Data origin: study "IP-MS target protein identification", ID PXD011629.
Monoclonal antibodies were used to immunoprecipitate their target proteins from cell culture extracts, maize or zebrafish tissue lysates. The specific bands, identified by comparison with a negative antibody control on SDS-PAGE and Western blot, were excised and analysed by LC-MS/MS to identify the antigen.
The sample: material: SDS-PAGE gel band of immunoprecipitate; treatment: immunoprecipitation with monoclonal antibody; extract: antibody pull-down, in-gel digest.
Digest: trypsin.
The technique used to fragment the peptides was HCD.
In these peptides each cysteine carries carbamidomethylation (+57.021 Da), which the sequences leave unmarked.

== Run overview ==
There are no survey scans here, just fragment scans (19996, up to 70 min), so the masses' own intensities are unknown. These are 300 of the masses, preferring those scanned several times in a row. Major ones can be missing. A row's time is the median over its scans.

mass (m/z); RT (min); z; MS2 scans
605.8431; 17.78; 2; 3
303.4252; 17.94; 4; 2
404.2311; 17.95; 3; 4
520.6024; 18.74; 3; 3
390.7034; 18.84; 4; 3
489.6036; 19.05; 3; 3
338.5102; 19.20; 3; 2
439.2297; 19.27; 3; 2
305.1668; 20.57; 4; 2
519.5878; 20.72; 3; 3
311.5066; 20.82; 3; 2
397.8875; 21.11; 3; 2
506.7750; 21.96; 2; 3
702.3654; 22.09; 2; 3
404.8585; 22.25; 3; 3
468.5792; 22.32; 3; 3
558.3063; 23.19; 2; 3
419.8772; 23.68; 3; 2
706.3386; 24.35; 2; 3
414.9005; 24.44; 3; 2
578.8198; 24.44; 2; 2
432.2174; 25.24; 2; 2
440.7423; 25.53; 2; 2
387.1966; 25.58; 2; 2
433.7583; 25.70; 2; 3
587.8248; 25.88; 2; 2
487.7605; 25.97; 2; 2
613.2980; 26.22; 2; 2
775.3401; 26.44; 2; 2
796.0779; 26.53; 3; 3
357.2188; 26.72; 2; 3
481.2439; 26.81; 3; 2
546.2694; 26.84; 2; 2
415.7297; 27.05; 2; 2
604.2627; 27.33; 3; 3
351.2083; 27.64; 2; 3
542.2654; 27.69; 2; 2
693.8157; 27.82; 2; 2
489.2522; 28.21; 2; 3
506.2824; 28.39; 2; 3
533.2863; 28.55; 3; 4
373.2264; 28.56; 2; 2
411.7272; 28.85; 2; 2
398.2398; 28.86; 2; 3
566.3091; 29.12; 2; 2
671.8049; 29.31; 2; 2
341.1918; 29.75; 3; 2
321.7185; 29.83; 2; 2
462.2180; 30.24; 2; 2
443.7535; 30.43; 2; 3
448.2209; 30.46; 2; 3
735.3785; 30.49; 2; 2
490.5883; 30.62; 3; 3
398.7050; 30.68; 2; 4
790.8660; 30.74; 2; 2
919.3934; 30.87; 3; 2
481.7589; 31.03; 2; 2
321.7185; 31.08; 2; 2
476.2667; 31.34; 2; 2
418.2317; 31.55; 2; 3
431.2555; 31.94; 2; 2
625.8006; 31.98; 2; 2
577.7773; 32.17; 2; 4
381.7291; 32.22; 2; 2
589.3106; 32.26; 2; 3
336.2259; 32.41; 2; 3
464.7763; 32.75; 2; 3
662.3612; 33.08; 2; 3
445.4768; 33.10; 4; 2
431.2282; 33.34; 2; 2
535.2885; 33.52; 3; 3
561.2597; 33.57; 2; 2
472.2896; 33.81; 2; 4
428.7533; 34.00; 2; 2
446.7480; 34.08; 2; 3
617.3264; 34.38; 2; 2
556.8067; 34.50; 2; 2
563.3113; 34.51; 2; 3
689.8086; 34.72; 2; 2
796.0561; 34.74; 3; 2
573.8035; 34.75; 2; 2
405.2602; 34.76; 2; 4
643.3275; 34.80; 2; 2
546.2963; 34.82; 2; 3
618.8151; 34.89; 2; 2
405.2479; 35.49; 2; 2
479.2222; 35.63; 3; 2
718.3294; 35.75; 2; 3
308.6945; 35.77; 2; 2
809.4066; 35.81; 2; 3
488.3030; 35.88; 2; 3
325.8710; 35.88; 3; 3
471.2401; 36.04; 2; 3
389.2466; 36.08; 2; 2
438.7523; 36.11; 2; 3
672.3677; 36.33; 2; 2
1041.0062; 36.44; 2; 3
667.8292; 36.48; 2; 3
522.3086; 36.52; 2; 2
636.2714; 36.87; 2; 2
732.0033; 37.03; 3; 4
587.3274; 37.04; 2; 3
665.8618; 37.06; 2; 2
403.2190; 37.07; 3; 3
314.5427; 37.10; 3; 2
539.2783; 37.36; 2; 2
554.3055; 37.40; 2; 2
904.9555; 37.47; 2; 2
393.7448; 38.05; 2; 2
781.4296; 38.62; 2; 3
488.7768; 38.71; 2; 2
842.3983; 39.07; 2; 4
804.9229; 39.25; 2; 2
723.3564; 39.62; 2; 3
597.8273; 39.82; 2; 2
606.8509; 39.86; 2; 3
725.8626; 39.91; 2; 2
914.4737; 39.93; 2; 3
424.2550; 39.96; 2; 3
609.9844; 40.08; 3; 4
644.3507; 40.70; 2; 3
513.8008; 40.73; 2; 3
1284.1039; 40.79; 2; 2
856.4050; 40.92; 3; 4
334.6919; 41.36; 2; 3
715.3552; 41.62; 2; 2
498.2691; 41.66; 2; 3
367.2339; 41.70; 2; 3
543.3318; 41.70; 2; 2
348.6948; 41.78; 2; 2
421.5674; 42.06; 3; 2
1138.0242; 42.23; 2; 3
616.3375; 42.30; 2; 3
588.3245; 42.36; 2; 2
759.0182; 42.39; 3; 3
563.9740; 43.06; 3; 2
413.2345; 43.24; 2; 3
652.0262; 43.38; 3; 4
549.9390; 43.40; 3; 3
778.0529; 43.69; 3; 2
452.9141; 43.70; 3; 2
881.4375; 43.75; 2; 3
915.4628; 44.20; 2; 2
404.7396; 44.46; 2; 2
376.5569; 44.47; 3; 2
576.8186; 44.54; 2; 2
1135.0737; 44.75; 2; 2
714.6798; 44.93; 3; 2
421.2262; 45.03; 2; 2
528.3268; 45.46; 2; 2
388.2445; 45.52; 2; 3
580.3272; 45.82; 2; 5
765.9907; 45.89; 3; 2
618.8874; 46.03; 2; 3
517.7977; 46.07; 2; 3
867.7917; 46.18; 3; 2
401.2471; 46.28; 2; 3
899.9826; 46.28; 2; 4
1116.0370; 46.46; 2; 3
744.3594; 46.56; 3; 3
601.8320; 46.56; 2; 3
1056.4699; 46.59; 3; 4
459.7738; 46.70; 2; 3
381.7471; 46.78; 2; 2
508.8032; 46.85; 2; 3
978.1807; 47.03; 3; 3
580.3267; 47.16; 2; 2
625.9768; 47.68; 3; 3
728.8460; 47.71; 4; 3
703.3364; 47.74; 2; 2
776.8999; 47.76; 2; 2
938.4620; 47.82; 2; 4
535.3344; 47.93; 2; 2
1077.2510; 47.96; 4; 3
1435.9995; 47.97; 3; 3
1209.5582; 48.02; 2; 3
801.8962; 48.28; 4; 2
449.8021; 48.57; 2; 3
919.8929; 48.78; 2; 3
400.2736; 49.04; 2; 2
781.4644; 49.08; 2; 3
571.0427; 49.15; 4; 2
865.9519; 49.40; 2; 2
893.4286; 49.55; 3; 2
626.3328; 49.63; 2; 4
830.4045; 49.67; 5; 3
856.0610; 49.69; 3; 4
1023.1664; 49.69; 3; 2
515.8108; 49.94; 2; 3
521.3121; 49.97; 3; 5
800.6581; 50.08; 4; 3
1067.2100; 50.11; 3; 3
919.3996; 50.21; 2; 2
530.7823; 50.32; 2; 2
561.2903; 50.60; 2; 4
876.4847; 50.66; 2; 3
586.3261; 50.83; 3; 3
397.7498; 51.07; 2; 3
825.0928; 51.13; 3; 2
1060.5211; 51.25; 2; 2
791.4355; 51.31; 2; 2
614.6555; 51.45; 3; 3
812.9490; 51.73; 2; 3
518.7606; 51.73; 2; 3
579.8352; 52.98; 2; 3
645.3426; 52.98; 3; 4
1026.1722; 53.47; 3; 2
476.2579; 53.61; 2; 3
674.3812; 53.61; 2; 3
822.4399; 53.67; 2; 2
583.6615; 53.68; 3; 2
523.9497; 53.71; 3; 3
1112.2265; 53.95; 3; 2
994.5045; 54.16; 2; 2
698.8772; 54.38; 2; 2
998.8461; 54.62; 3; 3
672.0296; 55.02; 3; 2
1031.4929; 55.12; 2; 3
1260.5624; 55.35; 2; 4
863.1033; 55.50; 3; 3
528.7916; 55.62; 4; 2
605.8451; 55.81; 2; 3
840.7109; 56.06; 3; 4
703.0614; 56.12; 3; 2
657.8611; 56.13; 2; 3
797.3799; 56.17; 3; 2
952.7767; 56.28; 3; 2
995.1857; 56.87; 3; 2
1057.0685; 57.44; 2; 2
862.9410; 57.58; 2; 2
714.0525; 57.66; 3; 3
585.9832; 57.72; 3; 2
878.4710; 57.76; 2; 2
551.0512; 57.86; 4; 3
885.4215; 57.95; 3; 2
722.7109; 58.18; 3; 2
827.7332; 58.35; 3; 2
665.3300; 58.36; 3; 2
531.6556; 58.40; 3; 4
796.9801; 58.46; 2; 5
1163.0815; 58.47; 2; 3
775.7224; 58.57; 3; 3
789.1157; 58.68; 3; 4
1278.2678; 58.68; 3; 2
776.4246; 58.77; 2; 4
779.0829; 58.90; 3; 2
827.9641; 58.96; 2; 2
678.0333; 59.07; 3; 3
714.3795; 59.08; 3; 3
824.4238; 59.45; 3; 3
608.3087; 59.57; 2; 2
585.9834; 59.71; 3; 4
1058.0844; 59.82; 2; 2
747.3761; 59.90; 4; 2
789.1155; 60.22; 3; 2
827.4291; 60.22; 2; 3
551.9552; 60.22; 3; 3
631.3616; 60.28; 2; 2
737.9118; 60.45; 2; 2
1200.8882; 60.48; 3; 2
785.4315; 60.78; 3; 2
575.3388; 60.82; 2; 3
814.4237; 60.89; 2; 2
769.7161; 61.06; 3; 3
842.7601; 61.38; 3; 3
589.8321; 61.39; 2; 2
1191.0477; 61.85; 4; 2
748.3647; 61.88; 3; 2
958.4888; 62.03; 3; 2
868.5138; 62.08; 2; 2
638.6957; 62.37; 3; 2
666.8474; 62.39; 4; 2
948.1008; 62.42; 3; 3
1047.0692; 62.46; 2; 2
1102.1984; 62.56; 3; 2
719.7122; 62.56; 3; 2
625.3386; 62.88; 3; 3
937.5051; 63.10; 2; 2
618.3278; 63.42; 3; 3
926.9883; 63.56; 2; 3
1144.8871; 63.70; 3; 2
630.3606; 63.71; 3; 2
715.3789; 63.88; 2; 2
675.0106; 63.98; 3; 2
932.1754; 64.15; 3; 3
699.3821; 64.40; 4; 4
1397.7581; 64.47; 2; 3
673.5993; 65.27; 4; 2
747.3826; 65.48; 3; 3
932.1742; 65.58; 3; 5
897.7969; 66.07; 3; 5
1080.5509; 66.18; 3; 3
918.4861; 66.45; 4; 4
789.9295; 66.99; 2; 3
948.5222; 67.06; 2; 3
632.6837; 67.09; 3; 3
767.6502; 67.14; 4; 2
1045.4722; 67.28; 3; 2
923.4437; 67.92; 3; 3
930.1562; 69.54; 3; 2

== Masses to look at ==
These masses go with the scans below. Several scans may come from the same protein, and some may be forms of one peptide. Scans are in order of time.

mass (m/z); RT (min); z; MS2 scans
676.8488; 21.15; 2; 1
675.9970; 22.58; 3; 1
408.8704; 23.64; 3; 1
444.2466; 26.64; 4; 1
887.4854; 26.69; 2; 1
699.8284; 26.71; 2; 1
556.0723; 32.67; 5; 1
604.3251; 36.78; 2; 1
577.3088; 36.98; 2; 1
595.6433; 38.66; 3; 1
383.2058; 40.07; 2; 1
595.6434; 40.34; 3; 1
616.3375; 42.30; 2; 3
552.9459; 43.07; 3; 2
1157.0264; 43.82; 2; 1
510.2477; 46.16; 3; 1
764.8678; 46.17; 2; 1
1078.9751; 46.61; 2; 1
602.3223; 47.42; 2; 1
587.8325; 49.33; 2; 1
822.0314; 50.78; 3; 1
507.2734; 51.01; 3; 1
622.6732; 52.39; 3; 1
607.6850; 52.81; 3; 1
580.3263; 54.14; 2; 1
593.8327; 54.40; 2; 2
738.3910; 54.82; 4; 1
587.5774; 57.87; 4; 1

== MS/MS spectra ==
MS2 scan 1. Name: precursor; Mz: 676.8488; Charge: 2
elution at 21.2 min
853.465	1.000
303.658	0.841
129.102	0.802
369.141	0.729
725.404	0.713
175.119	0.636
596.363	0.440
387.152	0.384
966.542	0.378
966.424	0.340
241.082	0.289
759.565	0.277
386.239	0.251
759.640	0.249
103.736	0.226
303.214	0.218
Peptide call: EEQLQEGVHRK (prob. 0.99)
From: High affinity immunoglobulin gamma Fc receptor I (FCGR1A, P12314, Homo sapiens) (or a close relative)
Fragment assignments:
853.465: y7
129.102: y1-H2O
369.141: b3-H2O
725.404: y6
596.363: y5
387.152: b3
966.542: y8
241.082: b2-H2O
303.214: y2

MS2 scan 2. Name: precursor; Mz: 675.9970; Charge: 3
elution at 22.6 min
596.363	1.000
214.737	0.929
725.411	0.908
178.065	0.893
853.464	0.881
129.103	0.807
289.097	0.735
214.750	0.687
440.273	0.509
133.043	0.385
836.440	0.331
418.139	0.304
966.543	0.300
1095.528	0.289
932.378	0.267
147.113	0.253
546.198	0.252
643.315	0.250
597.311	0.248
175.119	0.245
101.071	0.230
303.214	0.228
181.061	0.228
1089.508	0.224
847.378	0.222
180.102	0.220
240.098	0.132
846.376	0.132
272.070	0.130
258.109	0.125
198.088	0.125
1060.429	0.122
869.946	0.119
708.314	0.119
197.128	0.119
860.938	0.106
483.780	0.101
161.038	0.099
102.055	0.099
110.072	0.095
Relative to scan 1, the neutral mass is about 673.29 Da heavier. Shared peaks include scan 1's y2, y5, y6, y7 and y8. Shifted by that mass: scan 1's b3 to 1060.429 (b8 here).
Peptide call: CQEQKEEQLQEGVHRK (prob. 0.99)
From: High affinity immunoglobulin gamma Fc receptor I (FCGR1A, P12314, Homo sapiens) (or a close relative)
Fragment assignments:
596.363: y5
725.411: y6
853.464: y7
129.103: y1-H2O
289.097: b2
440.273: y3
133.043: a1
836.440: y7-NH3
418.139: b3
966.543: y8
932.378: b7
147.113: y1
546.198: b4
101.071: imm. Q
303.214: y2
240.098: internal QE-H2O
272.070: b2-NH3
258.109: internal QE
1060.429: b8
860.938: y14-NH3++
483.780: y8++
102.055: imm. E
110.072: imm. H

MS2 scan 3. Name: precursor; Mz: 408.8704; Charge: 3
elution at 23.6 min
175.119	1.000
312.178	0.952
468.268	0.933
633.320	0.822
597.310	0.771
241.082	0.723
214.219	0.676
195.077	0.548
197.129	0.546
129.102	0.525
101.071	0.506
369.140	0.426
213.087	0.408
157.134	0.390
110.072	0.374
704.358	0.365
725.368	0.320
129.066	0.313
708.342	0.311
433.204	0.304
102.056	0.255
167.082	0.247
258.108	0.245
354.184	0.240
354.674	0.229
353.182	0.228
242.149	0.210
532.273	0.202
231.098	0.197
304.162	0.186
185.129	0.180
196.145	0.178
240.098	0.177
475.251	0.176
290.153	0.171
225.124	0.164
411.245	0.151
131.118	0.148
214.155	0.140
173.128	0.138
Relative to scan 1, this peptide measures about 128.09 Da lighter. Moved by the same mass: scan 1's y2 to 175.119 (y1 here), y5 to 468.268 (y4 here), y6 to 597.310 (y5 here), y7 to 725.368 (y6 here).
Peptide call: EEQLQEGVHR (prob. 0.98)
From: High affinity immunoglobulin gamma Fc receptor I (FCGR1A, P12314, Homo sapiens) (or a close relative)
Fragment assignments:
175.119: y1
312.178: y2
468.268: y4
597.310: y5
241.082: b2-H2O
101.071: imm. Q
369.140: b3-H2O
110.072: imm. H
725.368: y6
708.342: y6-NH3
102.056: a1
258.108: internal EQ
354.184: y6-H2O++
354.674: y6-NH3++
242.149: internal QL
231.098: a2
240.098: internal EQ-H2O
475.251: y8-NH3++
290.153: y5-H2O++
411.245: y3
214.155: internal QL-CO

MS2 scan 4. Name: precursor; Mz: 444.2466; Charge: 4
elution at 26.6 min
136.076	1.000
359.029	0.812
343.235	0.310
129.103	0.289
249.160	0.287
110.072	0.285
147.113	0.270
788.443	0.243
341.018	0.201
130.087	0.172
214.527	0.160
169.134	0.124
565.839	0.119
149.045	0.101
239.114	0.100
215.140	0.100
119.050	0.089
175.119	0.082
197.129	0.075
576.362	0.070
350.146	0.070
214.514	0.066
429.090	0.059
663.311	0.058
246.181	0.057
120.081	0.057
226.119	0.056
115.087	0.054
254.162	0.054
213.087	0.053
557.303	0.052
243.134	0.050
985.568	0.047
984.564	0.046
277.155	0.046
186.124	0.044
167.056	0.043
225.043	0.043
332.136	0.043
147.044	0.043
Peptide call: YLETHPRPPKPDPVK (prob. 0.90)
From: Metastasis-associated protein MTA1 (MTA1, Q13330, Homo sapiens)
Fragment assignments:
136.076: imm. Y
343.235: y3
129.103: y1-H2O
249.160: a2
110.072: imm. H
147.113: y1
130.087: y1-NH3
169.134: internal PV-CO
565.839: y10++
239.114: internal TH
215.140: internal LE-CO
197.129: internal PV
576.362: internal PRPPK
246.181: y2
254.162: internal PR
213.087: internal PD
243.134: internal LE
277.155: b2

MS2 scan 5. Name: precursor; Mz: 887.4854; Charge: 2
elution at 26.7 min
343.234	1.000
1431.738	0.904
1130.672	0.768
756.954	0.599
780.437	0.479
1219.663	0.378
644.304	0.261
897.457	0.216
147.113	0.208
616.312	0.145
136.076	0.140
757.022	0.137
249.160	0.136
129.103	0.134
Peptide call: YLETHPRPPKPDPVK (prob. 0.90)
From: Metastasis-associated protein MTA1 (MTA1, Q13330, Homo sapiens)
Fragment assignments:
343.234: y3
1431.738: b12
1130.672: y10
1219.663: b10
644.304: b5
897.457: b7
147.113: y1
616.312: a5
136.076: imm. Y
249.160: a2
129.103: y1-H2O

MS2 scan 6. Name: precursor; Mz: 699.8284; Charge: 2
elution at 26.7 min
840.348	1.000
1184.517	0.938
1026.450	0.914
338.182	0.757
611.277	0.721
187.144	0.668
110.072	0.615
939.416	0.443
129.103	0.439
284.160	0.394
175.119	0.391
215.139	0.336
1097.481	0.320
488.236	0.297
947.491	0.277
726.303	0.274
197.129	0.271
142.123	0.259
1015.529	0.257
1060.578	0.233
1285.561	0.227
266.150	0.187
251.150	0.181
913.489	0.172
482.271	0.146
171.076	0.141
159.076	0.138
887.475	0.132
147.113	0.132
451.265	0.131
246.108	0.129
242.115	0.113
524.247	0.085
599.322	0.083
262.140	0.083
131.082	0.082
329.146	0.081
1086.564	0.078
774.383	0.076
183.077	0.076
Peptide call: ITSASVNDSGEYR (prob. 0.99)
From: High affinity immunoglobulin gamma Fc receptor I (FCGR1A, P12314, Homo sapiens) (or a close relative)
Fragment assignments:
840.348: y7
1184.517: y11
1026.450: y9
338.182: y2
611.277: y5
187.144: a2
939.416: y8
284.160: b3-H2O
175.119: y1
215.139: b2
1097.481: y10
726.303: y6
197.129: b2-H2O
1285.561: y12
159.076: internal SA
246.108: internal SAS
524.247: y4
131.082: internal SA-CO
329.146: internal VND

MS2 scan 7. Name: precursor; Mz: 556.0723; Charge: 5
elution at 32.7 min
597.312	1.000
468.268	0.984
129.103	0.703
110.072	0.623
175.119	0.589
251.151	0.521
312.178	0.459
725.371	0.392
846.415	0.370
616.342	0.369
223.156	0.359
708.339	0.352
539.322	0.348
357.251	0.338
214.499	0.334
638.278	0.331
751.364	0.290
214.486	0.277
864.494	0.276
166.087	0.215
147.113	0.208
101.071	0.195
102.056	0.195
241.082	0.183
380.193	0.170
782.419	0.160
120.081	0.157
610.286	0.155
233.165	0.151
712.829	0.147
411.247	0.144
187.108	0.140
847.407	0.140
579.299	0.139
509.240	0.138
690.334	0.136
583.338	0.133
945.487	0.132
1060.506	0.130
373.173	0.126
Against scan 3, the neutral mass is about 1551.74 Da heavier. Shared peaks include scan 3's y1, y2, y3, y4, y5 and y6.
Peptide call: HLEEELKCQEQKEEQLQEGVHR (prob. 0.99)
From: High affinity immunoglobulin gamma Fc receptor I (FCGR1A, P12314, Homo sapiens) (or a close relative)
Fragment assignments:
597.312: y5
468.268: y4
110.072: imm. H
175.119: y1
251.151: b2
312.178: y2
725.371: y6
223.156: a2
708.339: y6-NH3
638.278: b5
751.364: b6
101.071: imm. Q
102.056: imm. E
380.193: b3
610.286: a5
712.829: b11++
411.247: y3
579.299: y5-H2O
509.240: b4

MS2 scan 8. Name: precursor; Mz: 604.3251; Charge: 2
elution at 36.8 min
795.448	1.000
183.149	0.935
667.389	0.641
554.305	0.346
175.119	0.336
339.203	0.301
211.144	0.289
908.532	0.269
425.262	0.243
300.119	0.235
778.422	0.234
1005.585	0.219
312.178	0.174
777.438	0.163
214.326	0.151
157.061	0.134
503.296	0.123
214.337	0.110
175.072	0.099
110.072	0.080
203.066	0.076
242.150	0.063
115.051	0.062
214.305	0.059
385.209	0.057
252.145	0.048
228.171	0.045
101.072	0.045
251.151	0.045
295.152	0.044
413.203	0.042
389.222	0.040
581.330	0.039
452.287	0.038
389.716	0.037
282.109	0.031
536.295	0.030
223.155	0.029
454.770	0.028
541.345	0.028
Peptide call: SDPIQLEIHR (prob. 0.99)
From: High affinity immunoglobulin gamma Fc receptor I (FCGR1A, P12314, Homo sapiens) (or a close relative)
Fragment assignments:
795.448: y6
183.149: internal PI-CO
667.389: y5
554.305: y4
175.119: y1
339.203: internal PIQ
211.144: internal PI
908.532: y7
425.262: y3
300.119: b3
778.422: y6-NH3
1005.585: y8
312.178: y2
777.438: y6-H2O
503.296: y8++
175.072: a2
110.072: imm. H
203.066: b2
242.150: internal IQ
385.209: a4
101.072: imm. Q
251.151: internal IH
295.152: y2-NH3
413.203: b4
389.222: y6-H2O++
581.330: internal PIQLE
452.287: internal PIQL
389.716: y6-NH3++
282.109: b3-H2O
536.295: y4-H2O
223.155: internal IH-CO
454.770: y7++

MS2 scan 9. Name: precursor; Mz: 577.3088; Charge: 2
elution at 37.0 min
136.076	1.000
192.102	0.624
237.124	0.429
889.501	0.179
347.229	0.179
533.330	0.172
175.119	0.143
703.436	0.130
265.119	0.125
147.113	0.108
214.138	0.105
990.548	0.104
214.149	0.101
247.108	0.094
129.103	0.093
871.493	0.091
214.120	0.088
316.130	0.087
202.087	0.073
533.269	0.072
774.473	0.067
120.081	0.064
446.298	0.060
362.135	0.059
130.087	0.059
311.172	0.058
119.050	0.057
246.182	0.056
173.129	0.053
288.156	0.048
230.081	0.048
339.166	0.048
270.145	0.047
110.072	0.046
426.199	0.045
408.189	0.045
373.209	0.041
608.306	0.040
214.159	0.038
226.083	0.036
Peptide call: YTS[+27.9949]AGISVTVK (prob. 0.90)
From: High affinity immunoglobulin gamma Fc receptor I (FCGR1A, P12314, Homo sapiens)
Fragment assignments:
136.076: imm. Y
237.124: a2
889.501: y9
347.229: y3
533.330: y5
703.436: y7
265.119: b2
147.113: y1
990.548: y10
247.108: b2-H2O
129.103: y1-H2O
871.493: y9-H2O
774.473: y8
446.298: y4
362.135: b3-H2O
130.087: y1-NH3
246.182: y2
288.156: internal SVT
270.145: internal SVT-H2O

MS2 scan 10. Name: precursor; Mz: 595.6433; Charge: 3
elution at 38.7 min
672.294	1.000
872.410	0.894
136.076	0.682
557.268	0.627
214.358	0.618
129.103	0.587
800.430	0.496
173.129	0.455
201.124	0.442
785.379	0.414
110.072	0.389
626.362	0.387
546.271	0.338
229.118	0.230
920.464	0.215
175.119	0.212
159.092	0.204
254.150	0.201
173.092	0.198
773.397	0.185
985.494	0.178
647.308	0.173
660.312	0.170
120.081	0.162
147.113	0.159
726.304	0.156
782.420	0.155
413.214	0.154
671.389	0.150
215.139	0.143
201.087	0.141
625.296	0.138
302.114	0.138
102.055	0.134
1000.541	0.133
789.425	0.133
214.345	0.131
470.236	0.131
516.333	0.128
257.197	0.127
Peptide call: KKWDLEISLDSGHEK (prob. 0.99)
From: High affinity immunoglobulin gamma Fc receptor I (FCGR1A, P12314, Homo sapiens)
Fragment assignments:
672.294: y6
872.410: y8
557.268: y5
129.103: b2++
800.430: b6
173.129: internal IS-CO
201.124: internal IS
785.379: y7
110.072: imm. H
229.118: internal DL
159.092: imm. W
985.494: y9
147.113: y1
782.420: b6-H2O
413.214: y3
671.389: b5
302.114: internal WD
102.055: imm. E
1000.541: b8
470.236: y4
257.197: b2

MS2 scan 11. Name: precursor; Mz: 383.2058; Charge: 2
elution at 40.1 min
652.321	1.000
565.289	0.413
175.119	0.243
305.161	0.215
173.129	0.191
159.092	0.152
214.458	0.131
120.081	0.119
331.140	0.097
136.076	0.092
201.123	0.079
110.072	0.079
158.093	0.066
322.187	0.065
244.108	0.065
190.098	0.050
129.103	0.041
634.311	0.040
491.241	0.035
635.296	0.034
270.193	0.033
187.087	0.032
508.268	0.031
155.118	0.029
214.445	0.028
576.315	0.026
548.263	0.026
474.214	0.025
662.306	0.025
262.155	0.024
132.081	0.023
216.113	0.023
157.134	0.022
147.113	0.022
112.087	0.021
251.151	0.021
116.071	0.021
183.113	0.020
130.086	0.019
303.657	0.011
Peptide call: unassigned

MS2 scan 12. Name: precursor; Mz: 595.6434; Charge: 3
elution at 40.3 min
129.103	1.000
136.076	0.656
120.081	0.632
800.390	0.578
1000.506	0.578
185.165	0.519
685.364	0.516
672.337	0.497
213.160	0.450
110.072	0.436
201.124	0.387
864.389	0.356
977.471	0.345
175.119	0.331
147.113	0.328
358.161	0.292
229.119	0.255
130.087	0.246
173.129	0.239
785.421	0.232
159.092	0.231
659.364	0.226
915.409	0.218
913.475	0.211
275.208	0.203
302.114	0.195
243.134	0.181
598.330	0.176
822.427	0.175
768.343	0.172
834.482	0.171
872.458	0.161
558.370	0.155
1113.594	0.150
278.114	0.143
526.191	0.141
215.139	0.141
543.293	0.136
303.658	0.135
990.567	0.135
Peptide call: KWDLEISLDSGHEKK (prob. 0.99)
From: High affinity immunoglobulin gamma Fc receptor I (FCGR1A, P12314, Homo sapiens)
Fragment assignments:
129.103: y1-H2O
800.390: y7
1000.506: y9
685.364: y6
672.337: b5
110.072: imm. H
147.113: y1
358.161: internal DLE
130.087: y1-NH3
785.421: b6
159.092: imm. W
913.475: y8
275.208: y2
598.330: y5
872.458: b7
1113.594: y10
543.293: b4

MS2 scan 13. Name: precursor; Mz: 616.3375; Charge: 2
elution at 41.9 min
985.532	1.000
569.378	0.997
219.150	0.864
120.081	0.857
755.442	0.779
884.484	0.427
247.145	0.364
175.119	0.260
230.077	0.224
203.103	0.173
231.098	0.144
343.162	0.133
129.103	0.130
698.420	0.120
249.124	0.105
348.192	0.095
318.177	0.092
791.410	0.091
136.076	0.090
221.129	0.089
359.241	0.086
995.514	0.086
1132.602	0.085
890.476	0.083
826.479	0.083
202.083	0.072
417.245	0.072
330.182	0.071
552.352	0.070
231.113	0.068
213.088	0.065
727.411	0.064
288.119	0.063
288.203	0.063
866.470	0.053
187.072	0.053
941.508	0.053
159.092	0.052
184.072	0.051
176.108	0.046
Peptide call: VFTEGEPLALR (prob. 0.99)
From: High affinity immunoglobulin gamma Fc receptor I (FCGR1A, P12314, Homo sapiens)
Fragment assignments:
985.532: y9
569.378: y5
219.150: a2
120.081: imm. F
755.442: y7
884.484: y8
247.145: b2
175.119: y1
203.103: internal TE-CO
231.098: internal TE
698.420: y6
249.124: internal FT
348.192: b3
221.129: internal FT-CO
359.241: y3
1132.602: y10
330.182: b3-H2O
552.352: y5-NH3
231.113: internal FT-H2O
213.088: internal TE-H2O
288.119: internal TEG
288.203: y2
866.470: y8-H2O
187.072: internal EG

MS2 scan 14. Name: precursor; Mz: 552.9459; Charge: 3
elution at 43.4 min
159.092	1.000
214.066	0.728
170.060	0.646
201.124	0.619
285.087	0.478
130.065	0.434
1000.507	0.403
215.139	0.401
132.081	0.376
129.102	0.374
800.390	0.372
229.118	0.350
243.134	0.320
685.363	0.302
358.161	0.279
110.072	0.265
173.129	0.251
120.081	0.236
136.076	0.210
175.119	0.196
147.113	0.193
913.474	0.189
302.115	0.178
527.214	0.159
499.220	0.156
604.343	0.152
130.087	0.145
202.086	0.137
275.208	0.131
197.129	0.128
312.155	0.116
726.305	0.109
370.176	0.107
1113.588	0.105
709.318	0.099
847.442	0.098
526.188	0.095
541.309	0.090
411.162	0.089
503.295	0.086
Relative to scan 12, the neutral mass is about 128.09 Da lighter. The peaks in common include that scan's y1, y2, y6, y7, y8, y9 and y10.
Peptide call: WDLEISLDSGHEKK (prob. 0.99)
From: High affinity immunoglobulin gamma Fc receptor I (FCGR1A, P12314, Homo sapiens)
Fragment assignments:
159.092: imm. W
1000.507: y9
129.102: y1-H2O
800.390: y7
685.363: y6
358.161: internal DLE
110.072: imm. H
147.113: y1
913.474: y8
302.115: b2
130.087: y1-NH3
275.208: y2
1113.588: y10
541.309: y4
411.162: internal SGHE

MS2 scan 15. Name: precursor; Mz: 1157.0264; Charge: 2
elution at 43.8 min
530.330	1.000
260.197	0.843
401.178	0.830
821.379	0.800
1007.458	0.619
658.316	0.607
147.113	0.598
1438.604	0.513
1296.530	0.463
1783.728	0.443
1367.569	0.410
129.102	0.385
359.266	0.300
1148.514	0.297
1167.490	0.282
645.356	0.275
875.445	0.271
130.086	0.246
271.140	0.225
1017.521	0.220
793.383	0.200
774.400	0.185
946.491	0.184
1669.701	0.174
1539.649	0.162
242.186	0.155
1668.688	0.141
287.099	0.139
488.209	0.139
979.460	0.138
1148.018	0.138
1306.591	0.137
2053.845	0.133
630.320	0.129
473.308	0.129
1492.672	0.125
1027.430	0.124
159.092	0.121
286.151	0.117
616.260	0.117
Peptide call: REDSGLYWCEAATEDGNVLK (prob. 0.99)
From: High affinity immunoglobulin gamma Fc receptor I (FCGR1A, P12314, Homo sapiens)
Fragment assignments:
530.330: y5
260.197: y2
401.178: b3
821.379: b7
1007.458: b8
658.316: b6
147.113: y1
1438.604: b12
1296.530: b10
1783.728: b15
1367.569: b11
129.102: y1-H2O
359.266: y3
1148.514: precursor-NH3++
1167.490: b9
645.356: y6
875.445: y8
130.086: y1-NH3
271.140: internal GNV
1017.521: y10
793.383: a7
774.400: y7
946.491: y9
1669.701: b14 isotope
1539.649: b13
242.186: y2-H2O
1668.688: b14
287.099: internal DGN
488.209: b4
979.460: a8
1148.018: precursor-H2O++
1306.591: y12
2053.845: b18
630.320: a6
473.308: y4
1492.672: y13
1027.430: b18++
159.092: imm. W
286.151: b2

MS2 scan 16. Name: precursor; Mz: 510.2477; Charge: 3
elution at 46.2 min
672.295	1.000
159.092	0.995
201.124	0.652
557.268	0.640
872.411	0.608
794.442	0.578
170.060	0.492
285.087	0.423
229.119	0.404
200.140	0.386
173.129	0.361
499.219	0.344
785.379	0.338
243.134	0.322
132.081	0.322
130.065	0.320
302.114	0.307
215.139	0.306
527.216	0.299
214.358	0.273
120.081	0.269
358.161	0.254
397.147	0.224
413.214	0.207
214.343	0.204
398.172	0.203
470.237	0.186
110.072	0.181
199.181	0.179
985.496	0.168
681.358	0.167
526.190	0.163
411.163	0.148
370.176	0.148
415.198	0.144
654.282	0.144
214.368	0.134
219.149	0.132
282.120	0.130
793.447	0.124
Against scan 14, this peptide measures about 128.09 Da lighter. Shared peaks include scan 14's b2. Moved by the same mass: that scan's y4 to 413.214 (y3 here), y6 to 557.268 (y5 here), y7 to 672.295 (y6 here), y8 to 785.379 (y7 here), y9 to 872.411 (y8 here).
Peptide call: WDLEISLDSGHEK (prob. 0.99)
From: High affinity immunoglobulin gamma Fc receptor I (FCGR1A, P12314, Homo sapiens)
Fragment assignments:
672.295: y6
159.092: imm. W
557.268: y5
872.411: y8
785.379: y7
302.114: b2
358.161: internal DLE
397.147: internal DSGH
413.214: y3
470.237: y4
110.072: imm. H
985.496: y9
411.163: internal SGHE
415.198: b3
654.282: y6-H2O
282.120: internal SGH

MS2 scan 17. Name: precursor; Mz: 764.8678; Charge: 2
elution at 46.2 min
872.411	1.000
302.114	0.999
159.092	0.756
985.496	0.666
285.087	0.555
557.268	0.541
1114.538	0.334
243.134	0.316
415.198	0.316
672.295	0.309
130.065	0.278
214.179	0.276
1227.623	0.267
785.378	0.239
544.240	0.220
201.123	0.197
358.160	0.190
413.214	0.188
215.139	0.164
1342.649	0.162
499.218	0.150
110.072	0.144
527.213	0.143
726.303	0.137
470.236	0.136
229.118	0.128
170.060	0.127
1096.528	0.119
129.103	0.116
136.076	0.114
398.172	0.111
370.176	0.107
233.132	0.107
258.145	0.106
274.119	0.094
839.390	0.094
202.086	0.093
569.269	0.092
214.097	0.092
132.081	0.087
The same neutral mass as scan 16, at another charge and at about the same time. Shared peaks include scan 16's b3, y3, y4, y5, y6, y7, y8 and y9.
Peptide call: WDLEISLDSGHEK (prob. 0.99)
From: High affinity immunoglobulin gamma Fc receptor I (FCGR1A, P12314, Homo sapiens)
Fragment assignments:
872.411: y8
302.114: b2
159.092: imm. W
985.496: y9
557.268: y5
1114.538: y10
243.134: internal LE
415.198: b3
672.295: y6
1227.623: y11
785.378: y7
544.240: b4
201.123: internal IS
358.160: internal DLE
413.214: y3
215.139: internal LE-CO
1342.649: y12
110.072: imm. H
470.236: y4
229.118: internal DL
1096.528: y10-H2O
129.103: y1-H2O
258.145: y2-H2O
274.119: a2

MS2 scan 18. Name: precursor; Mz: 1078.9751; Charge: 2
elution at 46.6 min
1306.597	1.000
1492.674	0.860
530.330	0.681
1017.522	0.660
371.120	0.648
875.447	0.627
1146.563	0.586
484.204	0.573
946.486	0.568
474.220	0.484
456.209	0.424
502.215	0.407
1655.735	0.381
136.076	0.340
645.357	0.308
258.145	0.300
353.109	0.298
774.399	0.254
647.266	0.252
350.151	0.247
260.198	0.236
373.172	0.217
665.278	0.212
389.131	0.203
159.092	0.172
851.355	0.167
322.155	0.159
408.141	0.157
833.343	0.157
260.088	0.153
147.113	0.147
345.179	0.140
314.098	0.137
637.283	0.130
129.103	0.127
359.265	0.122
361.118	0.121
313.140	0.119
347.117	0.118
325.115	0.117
Against scan 15, this peptide measures about 156.10 Da lighter. Shared peaks include that scan's y5, y6, y7, y8, y9, y10, y12 and y13. Moved by the same mass: that scan's b6 to 502.215 (b5 here), b7 to 665.278 (b6 here), b8 to 851.355 (b7 here).
Peptide call: EDSGLYWCEAATEDGNVLK (prob. 0.99)
From: High affinity immunoglobulin gamma Fc receptor I (FCGR1A, P12314, Homo sapiens)
Fragment assignments:
1306.597: y12
1492.674: y13
530.330: y5
1017.522: y10
371.120: b4-H2O
875.447: y8
1146.563: y11
484.204: b5-H2O
946.486: y9
474.220: a5
502.215: b5
1655.735: y14
136.076: imm. Y
645.357: y6
258.145: internal SGL
774.399: y7
647.266: b6-H2O
350.151: internal YW
260.198: y2
373.172: internal DSGL
665.278: b6
389.131: b4
159.092: imm. W
851.355: b7
322.155: internal YW-CO
833.343: b7-H2O
260.088: internal DSG
147.113: y1
314.098: b3-H2O
637.283: a6
129.103: y1-H2O
359.265: y3
361.118: internal CEA
347.117: internal WC

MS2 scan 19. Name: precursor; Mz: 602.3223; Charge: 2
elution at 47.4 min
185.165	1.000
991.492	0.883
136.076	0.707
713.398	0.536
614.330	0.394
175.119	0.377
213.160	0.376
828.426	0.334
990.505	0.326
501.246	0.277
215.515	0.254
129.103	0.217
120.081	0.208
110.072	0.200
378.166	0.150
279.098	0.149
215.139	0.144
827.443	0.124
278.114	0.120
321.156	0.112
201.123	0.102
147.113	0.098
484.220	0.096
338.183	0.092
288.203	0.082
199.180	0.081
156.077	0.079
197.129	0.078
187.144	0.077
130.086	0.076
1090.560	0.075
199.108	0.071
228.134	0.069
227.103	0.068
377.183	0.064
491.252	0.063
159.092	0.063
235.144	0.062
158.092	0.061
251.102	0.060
Peptide call: LVYN[+0.9840]VLYYR (prob. 0.98)
From: High affinity immunoglobulin gamma Fc receptor I (FCGR1A, P12314, Homo sapiens) (or a close relative)
Fragment assignments:
185.165: a2
991.492: y7
136.076: imm. Y
713.398: y5
614.330: y4
175.119: y1
213.160: b2
828.426: y6
501.246: y3
378.166: internal VYN[+0.9840]
279.098: internal YN[+0.9840]
321.156: y2-NH3
484.220: y3-NH3
338.183: y2
1090.560: y8
491.252: b4
158.092: y1-NH3
251.102: internal YN[+0.9840]-CO

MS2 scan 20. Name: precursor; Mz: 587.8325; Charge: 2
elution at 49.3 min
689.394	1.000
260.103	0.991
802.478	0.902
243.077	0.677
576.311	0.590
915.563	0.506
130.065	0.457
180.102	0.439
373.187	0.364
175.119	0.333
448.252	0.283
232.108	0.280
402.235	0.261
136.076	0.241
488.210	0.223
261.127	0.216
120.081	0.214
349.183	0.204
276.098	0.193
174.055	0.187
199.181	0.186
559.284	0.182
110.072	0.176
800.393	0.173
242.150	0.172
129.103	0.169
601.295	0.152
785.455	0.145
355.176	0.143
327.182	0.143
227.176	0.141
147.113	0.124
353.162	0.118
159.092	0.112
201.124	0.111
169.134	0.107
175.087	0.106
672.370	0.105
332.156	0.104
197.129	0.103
Peptide call: GW[+15.9949]LLLQVSSR (prob. 0.75)
From: High affinity immunoglobulin gamma Fc receptor I (FCGR1A, P12314, Homo sapiens) (or a close relative), if the peptide is right
Fragment assignments:
689.394: y6
260.103: b2
802.478: y7
576.311: y5
915.563: y8
373.187: b3
175.119: y1
448.252: y4
232.108: a2
349.183: y3
199.181: internal LL-CO
559.284: y5-NH3
242.150: internal LQ
785.455: y7-NH3
355.176: b3-H2O
227.176: internal LL
159.092: imm. W
672.370: y6-NH3
332.156: y3-NH3

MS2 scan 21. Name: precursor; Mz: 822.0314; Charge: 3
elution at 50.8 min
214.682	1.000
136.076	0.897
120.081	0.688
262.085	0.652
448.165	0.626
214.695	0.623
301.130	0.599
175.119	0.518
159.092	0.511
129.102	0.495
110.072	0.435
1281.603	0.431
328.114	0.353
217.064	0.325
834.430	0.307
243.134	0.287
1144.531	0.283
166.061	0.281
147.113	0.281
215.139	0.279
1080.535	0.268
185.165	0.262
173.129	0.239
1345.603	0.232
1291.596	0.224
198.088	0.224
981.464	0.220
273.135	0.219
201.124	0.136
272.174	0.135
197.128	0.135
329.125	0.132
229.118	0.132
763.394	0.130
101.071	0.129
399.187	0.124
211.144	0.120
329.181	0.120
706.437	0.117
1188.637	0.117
Peptide call: M[+15.9949]NWIDAPDDVFYM[+15.9949]ATEETRK (prob. 0.90)
From: Metastasis-associated protein MTA1 (MTA1, Q13330, Homo sapiens)
Fragment assignments:
136.076: imm. Y
120.081: imm. F
262.085: b2
448.165: b3
159.092: imm. W
129.102: y1-H2O
328.114: internal PDD
834.430: y7
1144.531: y9
147.113: y1
1080.535: y9-CH4SO
1291.596: y10
198.088: b2-CH4SO
981.464: y8
763.394: y6

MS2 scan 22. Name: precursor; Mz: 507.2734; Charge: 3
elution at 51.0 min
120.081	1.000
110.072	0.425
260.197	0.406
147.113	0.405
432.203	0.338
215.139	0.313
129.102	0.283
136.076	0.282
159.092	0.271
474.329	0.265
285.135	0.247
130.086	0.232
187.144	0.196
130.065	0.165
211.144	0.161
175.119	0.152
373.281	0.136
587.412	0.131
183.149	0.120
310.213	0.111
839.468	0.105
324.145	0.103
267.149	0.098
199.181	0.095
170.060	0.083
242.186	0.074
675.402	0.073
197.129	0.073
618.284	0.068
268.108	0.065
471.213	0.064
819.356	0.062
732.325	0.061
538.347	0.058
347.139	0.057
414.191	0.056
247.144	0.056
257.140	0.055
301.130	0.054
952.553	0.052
Peptide call: FFHWNSNLTILK (prob. 0.95)
From: High affinity immunoglobulin gamma Fc receptor I (FCGR1A, P12314, Homo sapiens) (or a close relative)
Fragment assignments:
120.081: imm. F
110.072: imm. H
260.197: y2
147.113: y1
432.203: b3
215.139: internal LT
129.102: y1-H2O
159.092: imm. W
474.329: y4
285.135: internal FH
130.086: y1-NH3
187.144: y3++
373.281: y3
587.412: y5
324.145: internal HW
267.149: a2
242.186: y2-H2O
197.129: internal LT-H2O
618.284: b4
471.213: internal FHW
819.356: b6
732.325: b5
414.191: b3-H2O
257.140: internal FH-CO
301.130: internal WN

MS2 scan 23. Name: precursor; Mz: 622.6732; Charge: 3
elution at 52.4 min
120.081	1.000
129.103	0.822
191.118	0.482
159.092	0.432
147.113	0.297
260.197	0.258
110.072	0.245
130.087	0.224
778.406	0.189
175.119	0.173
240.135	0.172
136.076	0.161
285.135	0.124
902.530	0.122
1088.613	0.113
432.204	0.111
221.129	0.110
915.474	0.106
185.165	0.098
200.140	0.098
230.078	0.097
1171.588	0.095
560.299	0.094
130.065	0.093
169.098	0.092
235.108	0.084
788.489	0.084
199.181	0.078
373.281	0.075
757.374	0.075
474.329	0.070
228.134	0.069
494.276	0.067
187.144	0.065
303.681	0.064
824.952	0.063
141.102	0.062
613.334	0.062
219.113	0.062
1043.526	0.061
Against scan 22, the neutral mass is about 346.20 Da heavier. Shared peaks include scan 22's y1, y2, y3, y3++ and y4. Moved by the same mass: that scan's b3 to 778.406 (b6 here).
Peptide call: AFKFFHWNSNLTILK (prob. 0.99)
From: High affinity immunoglobulin gamma Fc receptor I (FCGR1A, P12314, Homo sapiens) (or a close relative)
Fragment assignments:
120.081: imm. F
129.103: y1-H2O
191.118: a2
159.092: imm. W
147.113: y1
260.197: y2
110.072: imm. H
130.087: y1-NH3
778.406: b6
285.135: internal FH
902.530: y8
1088.613: y9
432.204: internal FFH
200.140: internal NL-CO
560.299: internal KFFH
788.489: y7
373.281: y3
474.329: y4
228.134: internal NL
494.276: b4
187.144: y3++
613.334: y10++
219.113: b2

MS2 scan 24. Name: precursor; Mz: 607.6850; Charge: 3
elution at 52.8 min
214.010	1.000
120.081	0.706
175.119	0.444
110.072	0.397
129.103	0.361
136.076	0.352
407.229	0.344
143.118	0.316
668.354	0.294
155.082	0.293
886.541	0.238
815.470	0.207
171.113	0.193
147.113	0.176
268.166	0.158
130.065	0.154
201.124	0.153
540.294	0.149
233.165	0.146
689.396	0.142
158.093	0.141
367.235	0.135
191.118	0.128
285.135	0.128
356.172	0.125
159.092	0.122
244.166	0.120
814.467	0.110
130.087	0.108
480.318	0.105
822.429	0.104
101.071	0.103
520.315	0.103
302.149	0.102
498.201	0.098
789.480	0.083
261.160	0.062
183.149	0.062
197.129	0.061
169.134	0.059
Peptide call: FHALAQPGLPGLVLPYK (prob. 0.99)
From: DNA replication factor Cdt1 (CDT1, Q9H211, Homo sapiens)
Fragment assignments:
120.081: imm. F
110.072: imm. H
129.103: y1-H2O
136.076: imm. Y
407.229: y3
668.354: b6
886.541: y8
147.113: y1
268.166: internal PGL
540.294: b5
367.235: internal PGLV
285.135: b2
356.172: b3
130.087: y1-NH3
480.318: internal PGLVL
822.429: b8
101.071: imm. Q
520.315: y4

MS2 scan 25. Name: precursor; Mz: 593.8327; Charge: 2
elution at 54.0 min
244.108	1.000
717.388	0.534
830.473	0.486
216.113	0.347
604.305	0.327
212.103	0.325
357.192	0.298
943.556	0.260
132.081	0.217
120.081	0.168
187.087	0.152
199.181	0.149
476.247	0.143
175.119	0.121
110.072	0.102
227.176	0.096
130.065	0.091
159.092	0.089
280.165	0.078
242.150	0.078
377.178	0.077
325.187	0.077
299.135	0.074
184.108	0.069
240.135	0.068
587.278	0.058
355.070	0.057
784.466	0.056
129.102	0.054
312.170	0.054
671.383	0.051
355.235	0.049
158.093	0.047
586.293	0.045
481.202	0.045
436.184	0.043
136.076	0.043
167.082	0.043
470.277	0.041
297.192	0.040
Peptide call: GWLLLQVSS[+27.9949]R (prob. 0.45); alternatively GWLLLQVS[+27.9949]SR (prob. 0.45)
Positional isomers that this scan does not fully resolve.
From: High affinity immunoglobulin gamma Fc receptor I (FCGR1A, P12314, Homo sapiens) (or a close relative)
Fragment assignments, taking the likeliest candidate:
244.108: b2
717.388: y6
830.473: y7
216.113: a2
604.305: y5
357.192: b3
943.556: y8
199.181: internal LL-CO
476.247: y4
175.119: y1
227.176: internal LL
159.092: imm. W
242.150: internal LQ
377.178: y3
587.278: y5-NH3
355.235: internal LLQ
158.093: y1-NH3
586.293: y5-H2O
470.277: b4

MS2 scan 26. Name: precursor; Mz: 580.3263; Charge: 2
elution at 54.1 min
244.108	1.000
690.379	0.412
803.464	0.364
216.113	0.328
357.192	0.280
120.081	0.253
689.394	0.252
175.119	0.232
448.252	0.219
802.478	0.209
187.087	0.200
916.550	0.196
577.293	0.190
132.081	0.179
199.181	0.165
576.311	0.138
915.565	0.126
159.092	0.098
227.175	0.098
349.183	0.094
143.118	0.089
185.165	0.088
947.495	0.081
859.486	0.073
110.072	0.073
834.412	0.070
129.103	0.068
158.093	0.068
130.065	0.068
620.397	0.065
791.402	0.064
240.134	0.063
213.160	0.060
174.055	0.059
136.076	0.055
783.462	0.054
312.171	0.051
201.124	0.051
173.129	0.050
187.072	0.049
Peptide call: GWLLLQ[+0.9840]VSSR (prob. 0.95)
From: High affinity immunoglobulin gamma Fc receptor I (FCGR1A, P12314, Homo sapiens) (or a close relative)
Fragment assignments:
244.108: b2
690.379: y6
803.464: y7
216.113: a2
357.192: b3
175.119: y1
448.252: y4
916.550: y8
577.293: y5
199.181: internal LL-CO
159.092: imm. W
227.175: internal LL
349.183: y3
158.093: y1-NH3

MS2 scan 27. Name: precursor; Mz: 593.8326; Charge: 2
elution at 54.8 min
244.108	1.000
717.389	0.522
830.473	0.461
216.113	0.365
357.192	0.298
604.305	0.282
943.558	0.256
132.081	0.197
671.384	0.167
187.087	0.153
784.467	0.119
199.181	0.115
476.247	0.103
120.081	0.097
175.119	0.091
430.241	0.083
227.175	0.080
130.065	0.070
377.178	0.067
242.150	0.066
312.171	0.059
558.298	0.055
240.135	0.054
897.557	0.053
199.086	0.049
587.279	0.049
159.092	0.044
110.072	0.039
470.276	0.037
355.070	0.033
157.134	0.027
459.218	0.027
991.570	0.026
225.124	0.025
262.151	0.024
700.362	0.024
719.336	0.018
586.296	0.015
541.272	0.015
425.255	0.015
Compared with scan 26, the neutral mass is about 27.01 Da heavier. The peaks in common include scan 26's b2, b3 and y1. Moved by the same mass: scan 26's y5 to 604.305, y6 to 717.389, y7 to 830.473, y8 to 943.558.
Peptide call: GWLLLQVS[+27.9949]SR (prob. 0.85); alternatively GWLLLQVSS[+27.9949]R (prob. 0.05)
Positional isomers that this scan does not fully resolve.
From: High affinity immunoglobulin gamma Fc receptor I (FCGR1A, P12314, Homo sapiens) (or a close relative)
Fragment assignments, taking the likeliest candidate:
244.108: b2
717.389: y6
830.473: y7
216.113: a2
357.192: b3
604.305: y5
943.558: y8
199.181: internal LL-CO
476.247: y4
175.119: y1
227.175: internal LL
377.178: y3
242.150: internal LQ
587.279: y5-NH3
159.092: imm. W
470.276: b4
459.218: y4-NH3
262.151: y2
700.362: y6-NH3
586.296: y5-H2O

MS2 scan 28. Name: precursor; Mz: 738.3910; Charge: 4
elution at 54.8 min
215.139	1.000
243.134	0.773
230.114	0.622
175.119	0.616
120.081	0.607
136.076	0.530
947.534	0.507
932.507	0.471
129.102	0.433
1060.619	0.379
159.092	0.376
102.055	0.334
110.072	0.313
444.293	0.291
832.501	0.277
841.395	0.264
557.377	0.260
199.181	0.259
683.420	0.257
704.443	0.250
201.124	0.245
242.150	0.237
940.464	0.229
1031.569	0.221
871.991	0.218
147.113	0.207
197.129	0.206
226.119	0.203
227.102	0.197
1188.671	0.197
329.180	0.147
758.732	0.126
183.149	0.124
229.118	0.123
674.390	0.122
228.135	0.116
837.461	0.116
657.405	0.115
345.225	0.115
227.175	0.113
Peptide call: LETQVWEAHNPLTDKQIDQFLVVAR (prob. 0.90)
From: Metastasis-associated protein MTA1 (MTA1, Q13330, Homo sapiens)
Fragment assignments:
215.139: a2
243.134: b2
230.114: internal TQ
175.119: y1
120.081: imm. F
947.534: y8
1060.619: y9
159.092: imm. W
102.055: imm. E
110.072: imm. H
444.293: y4
832.501: y7
557.377: y5
704.443: y6
201.124: internal ID-CO
242.150: internal QI
871.991: y15++
1188.671: y10
329.180: internal TQV
229.118: internal ID
228.135: internal QV
345.225: y3

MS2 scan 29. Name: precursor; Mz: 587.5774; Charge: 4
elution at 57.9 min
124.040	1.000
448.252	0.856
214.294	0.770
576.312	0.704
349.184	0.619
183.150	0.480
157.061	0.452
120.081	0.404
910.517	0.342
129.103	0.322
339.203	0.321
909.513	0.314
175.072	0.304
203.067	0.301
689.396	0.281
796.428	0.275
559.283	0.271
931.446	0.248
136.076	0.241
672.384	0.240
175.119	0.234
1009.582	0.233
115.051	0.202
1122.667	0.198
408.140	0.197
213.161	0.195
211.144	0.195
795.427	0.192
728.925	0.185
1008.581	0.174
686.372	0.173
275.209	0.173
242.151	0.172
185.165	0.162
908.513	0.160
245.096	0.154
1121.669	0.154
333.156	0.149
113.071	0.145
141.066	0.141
Against scan 26, the neutral mass is about 1187.64 Da heavier. The peaks in common include scan 26's y1, y3 and y4.
Peptide call: SDPIQLEIHRGWLLLQVSSR (prob. 0.90)
From: High affinity immunoglobulin gamma Fc receptor I (FCGR1A, P12314, Homo sapiens) (or a close relative)
Fragment assignments:
448.252: y4
576.312: y5
349.184: y3
339.203: internal PIQ
175.072: a2
203.067: b2
689.396: y6
559.283: y5-NH3
175.119: y1

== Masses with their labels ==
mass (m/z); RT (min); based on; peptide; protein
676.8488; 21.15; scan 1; EEQLQEGVHRK; FCGR1A (or a close relative)
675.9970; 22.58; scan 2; CQEQKEEQLQEGVHRK; FCGR1A (or a close relative)
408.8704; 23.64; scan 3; EEQLQEGVHR; FCGR1A (or a close relative)
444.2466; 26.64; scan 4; YLETHPRPPKPDPVK; MTA1
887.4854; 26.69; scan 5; YLETHPRPPKPDPVK; MTA1
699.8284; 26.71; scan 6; ITSASVNDSGEYR; FCGR1A (or a close relative)
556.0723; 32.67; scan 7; HLEEELKCQEQKEEQLQEGVHR; FCGR1A (or a close relative)
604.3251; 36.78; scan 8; SDPIQLEIHR; FCGR1A (or a close relative)
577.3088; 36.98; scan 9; YTS[+27.9949]AGISVTVK; FCGR1A
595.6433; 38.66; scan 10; KKWDLEISLDSGHEK; FCGR1A
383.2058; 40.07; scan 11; unknown; -
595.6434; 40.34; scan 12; KWDLEISLDSGHEKK; FCGR1A
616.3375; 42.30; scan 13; VFTEGEPLALR; FCGR1A
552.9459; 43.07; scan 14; WDLEISLDSGHEKK; FCGR1A
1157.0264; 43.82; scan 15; REDSGLYWCEAATEDGNVLK; FCGR1A
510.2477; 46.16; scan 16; WDLEISLDSGHEK; FCGR1A
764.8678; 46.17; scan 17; WDLEISLDSGHEK; FCGR1A
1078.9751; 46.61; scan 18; EDSGLYWCEAATEDGNVLK; FCGR1A
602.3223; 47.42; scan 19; LVYN[+0.9840]VLYYR; FCGR1A (or a close relative)
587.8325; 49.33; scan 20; GW[+15.9949]LLLQVSSR (uncertain); FCGR1A (or a close relative), if the peptide is right
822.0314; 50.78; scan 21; M[+15.9949]NWIDAPDDVFYM[+15.9949]ATEETRK; MTA1
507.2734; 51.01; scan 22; FFHWNSNLTILK; FCGR1A (or a close relative)
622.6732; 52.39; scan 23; AFKFFHWNSNLTILK; FCGR1A (or a close relative)
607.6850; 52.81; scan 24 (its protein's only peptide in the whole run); FHALAQPGLPGLVLPYK; CDT1 (rests on one peptide)
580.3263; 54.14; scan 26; GWLLLQ[+0.9840]VSSR; FCGR1A (or a close relative)
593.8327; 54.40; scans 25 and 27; GWLLLQVS[+27.9949]SR (site uncertain); FCGR1A (or a close relative)
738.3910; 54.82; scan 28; LETQVWEAHNPLTDKQIDQFLVVAR; MTA1
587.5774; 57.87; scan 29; SDPIQLEIHRGWLLLQVSSR; FCGR1A (or a close relative)

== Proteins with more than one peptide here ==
- Scans 1, 2, 3, 6, 7, 8, 9, 10, 12, 13, 14, 15, 16, 17, 18, 19, 22, 23, 25, 26, 27 and 29: 19 peptides of High affinity immunoglobulin gamma Fc receptor I (FCGR1A, P12314, Homo sapiens). These scans cover residues 72-84, 93-123, 131-139, 143-157, 176-186, 252-271, 321-336 and 346-368 of its 374 residues. 11 of the peptides could also come from a close relative. Scan 20 may belong here too.
- Scans 4, 5, 21 and 28: 3 peptides of Metastasis-associated protein MTA1 (MTA1, Q13330, Homo sapiens). These scans cover residues 194-218, 540-554 and 648-667 of its 715 residues.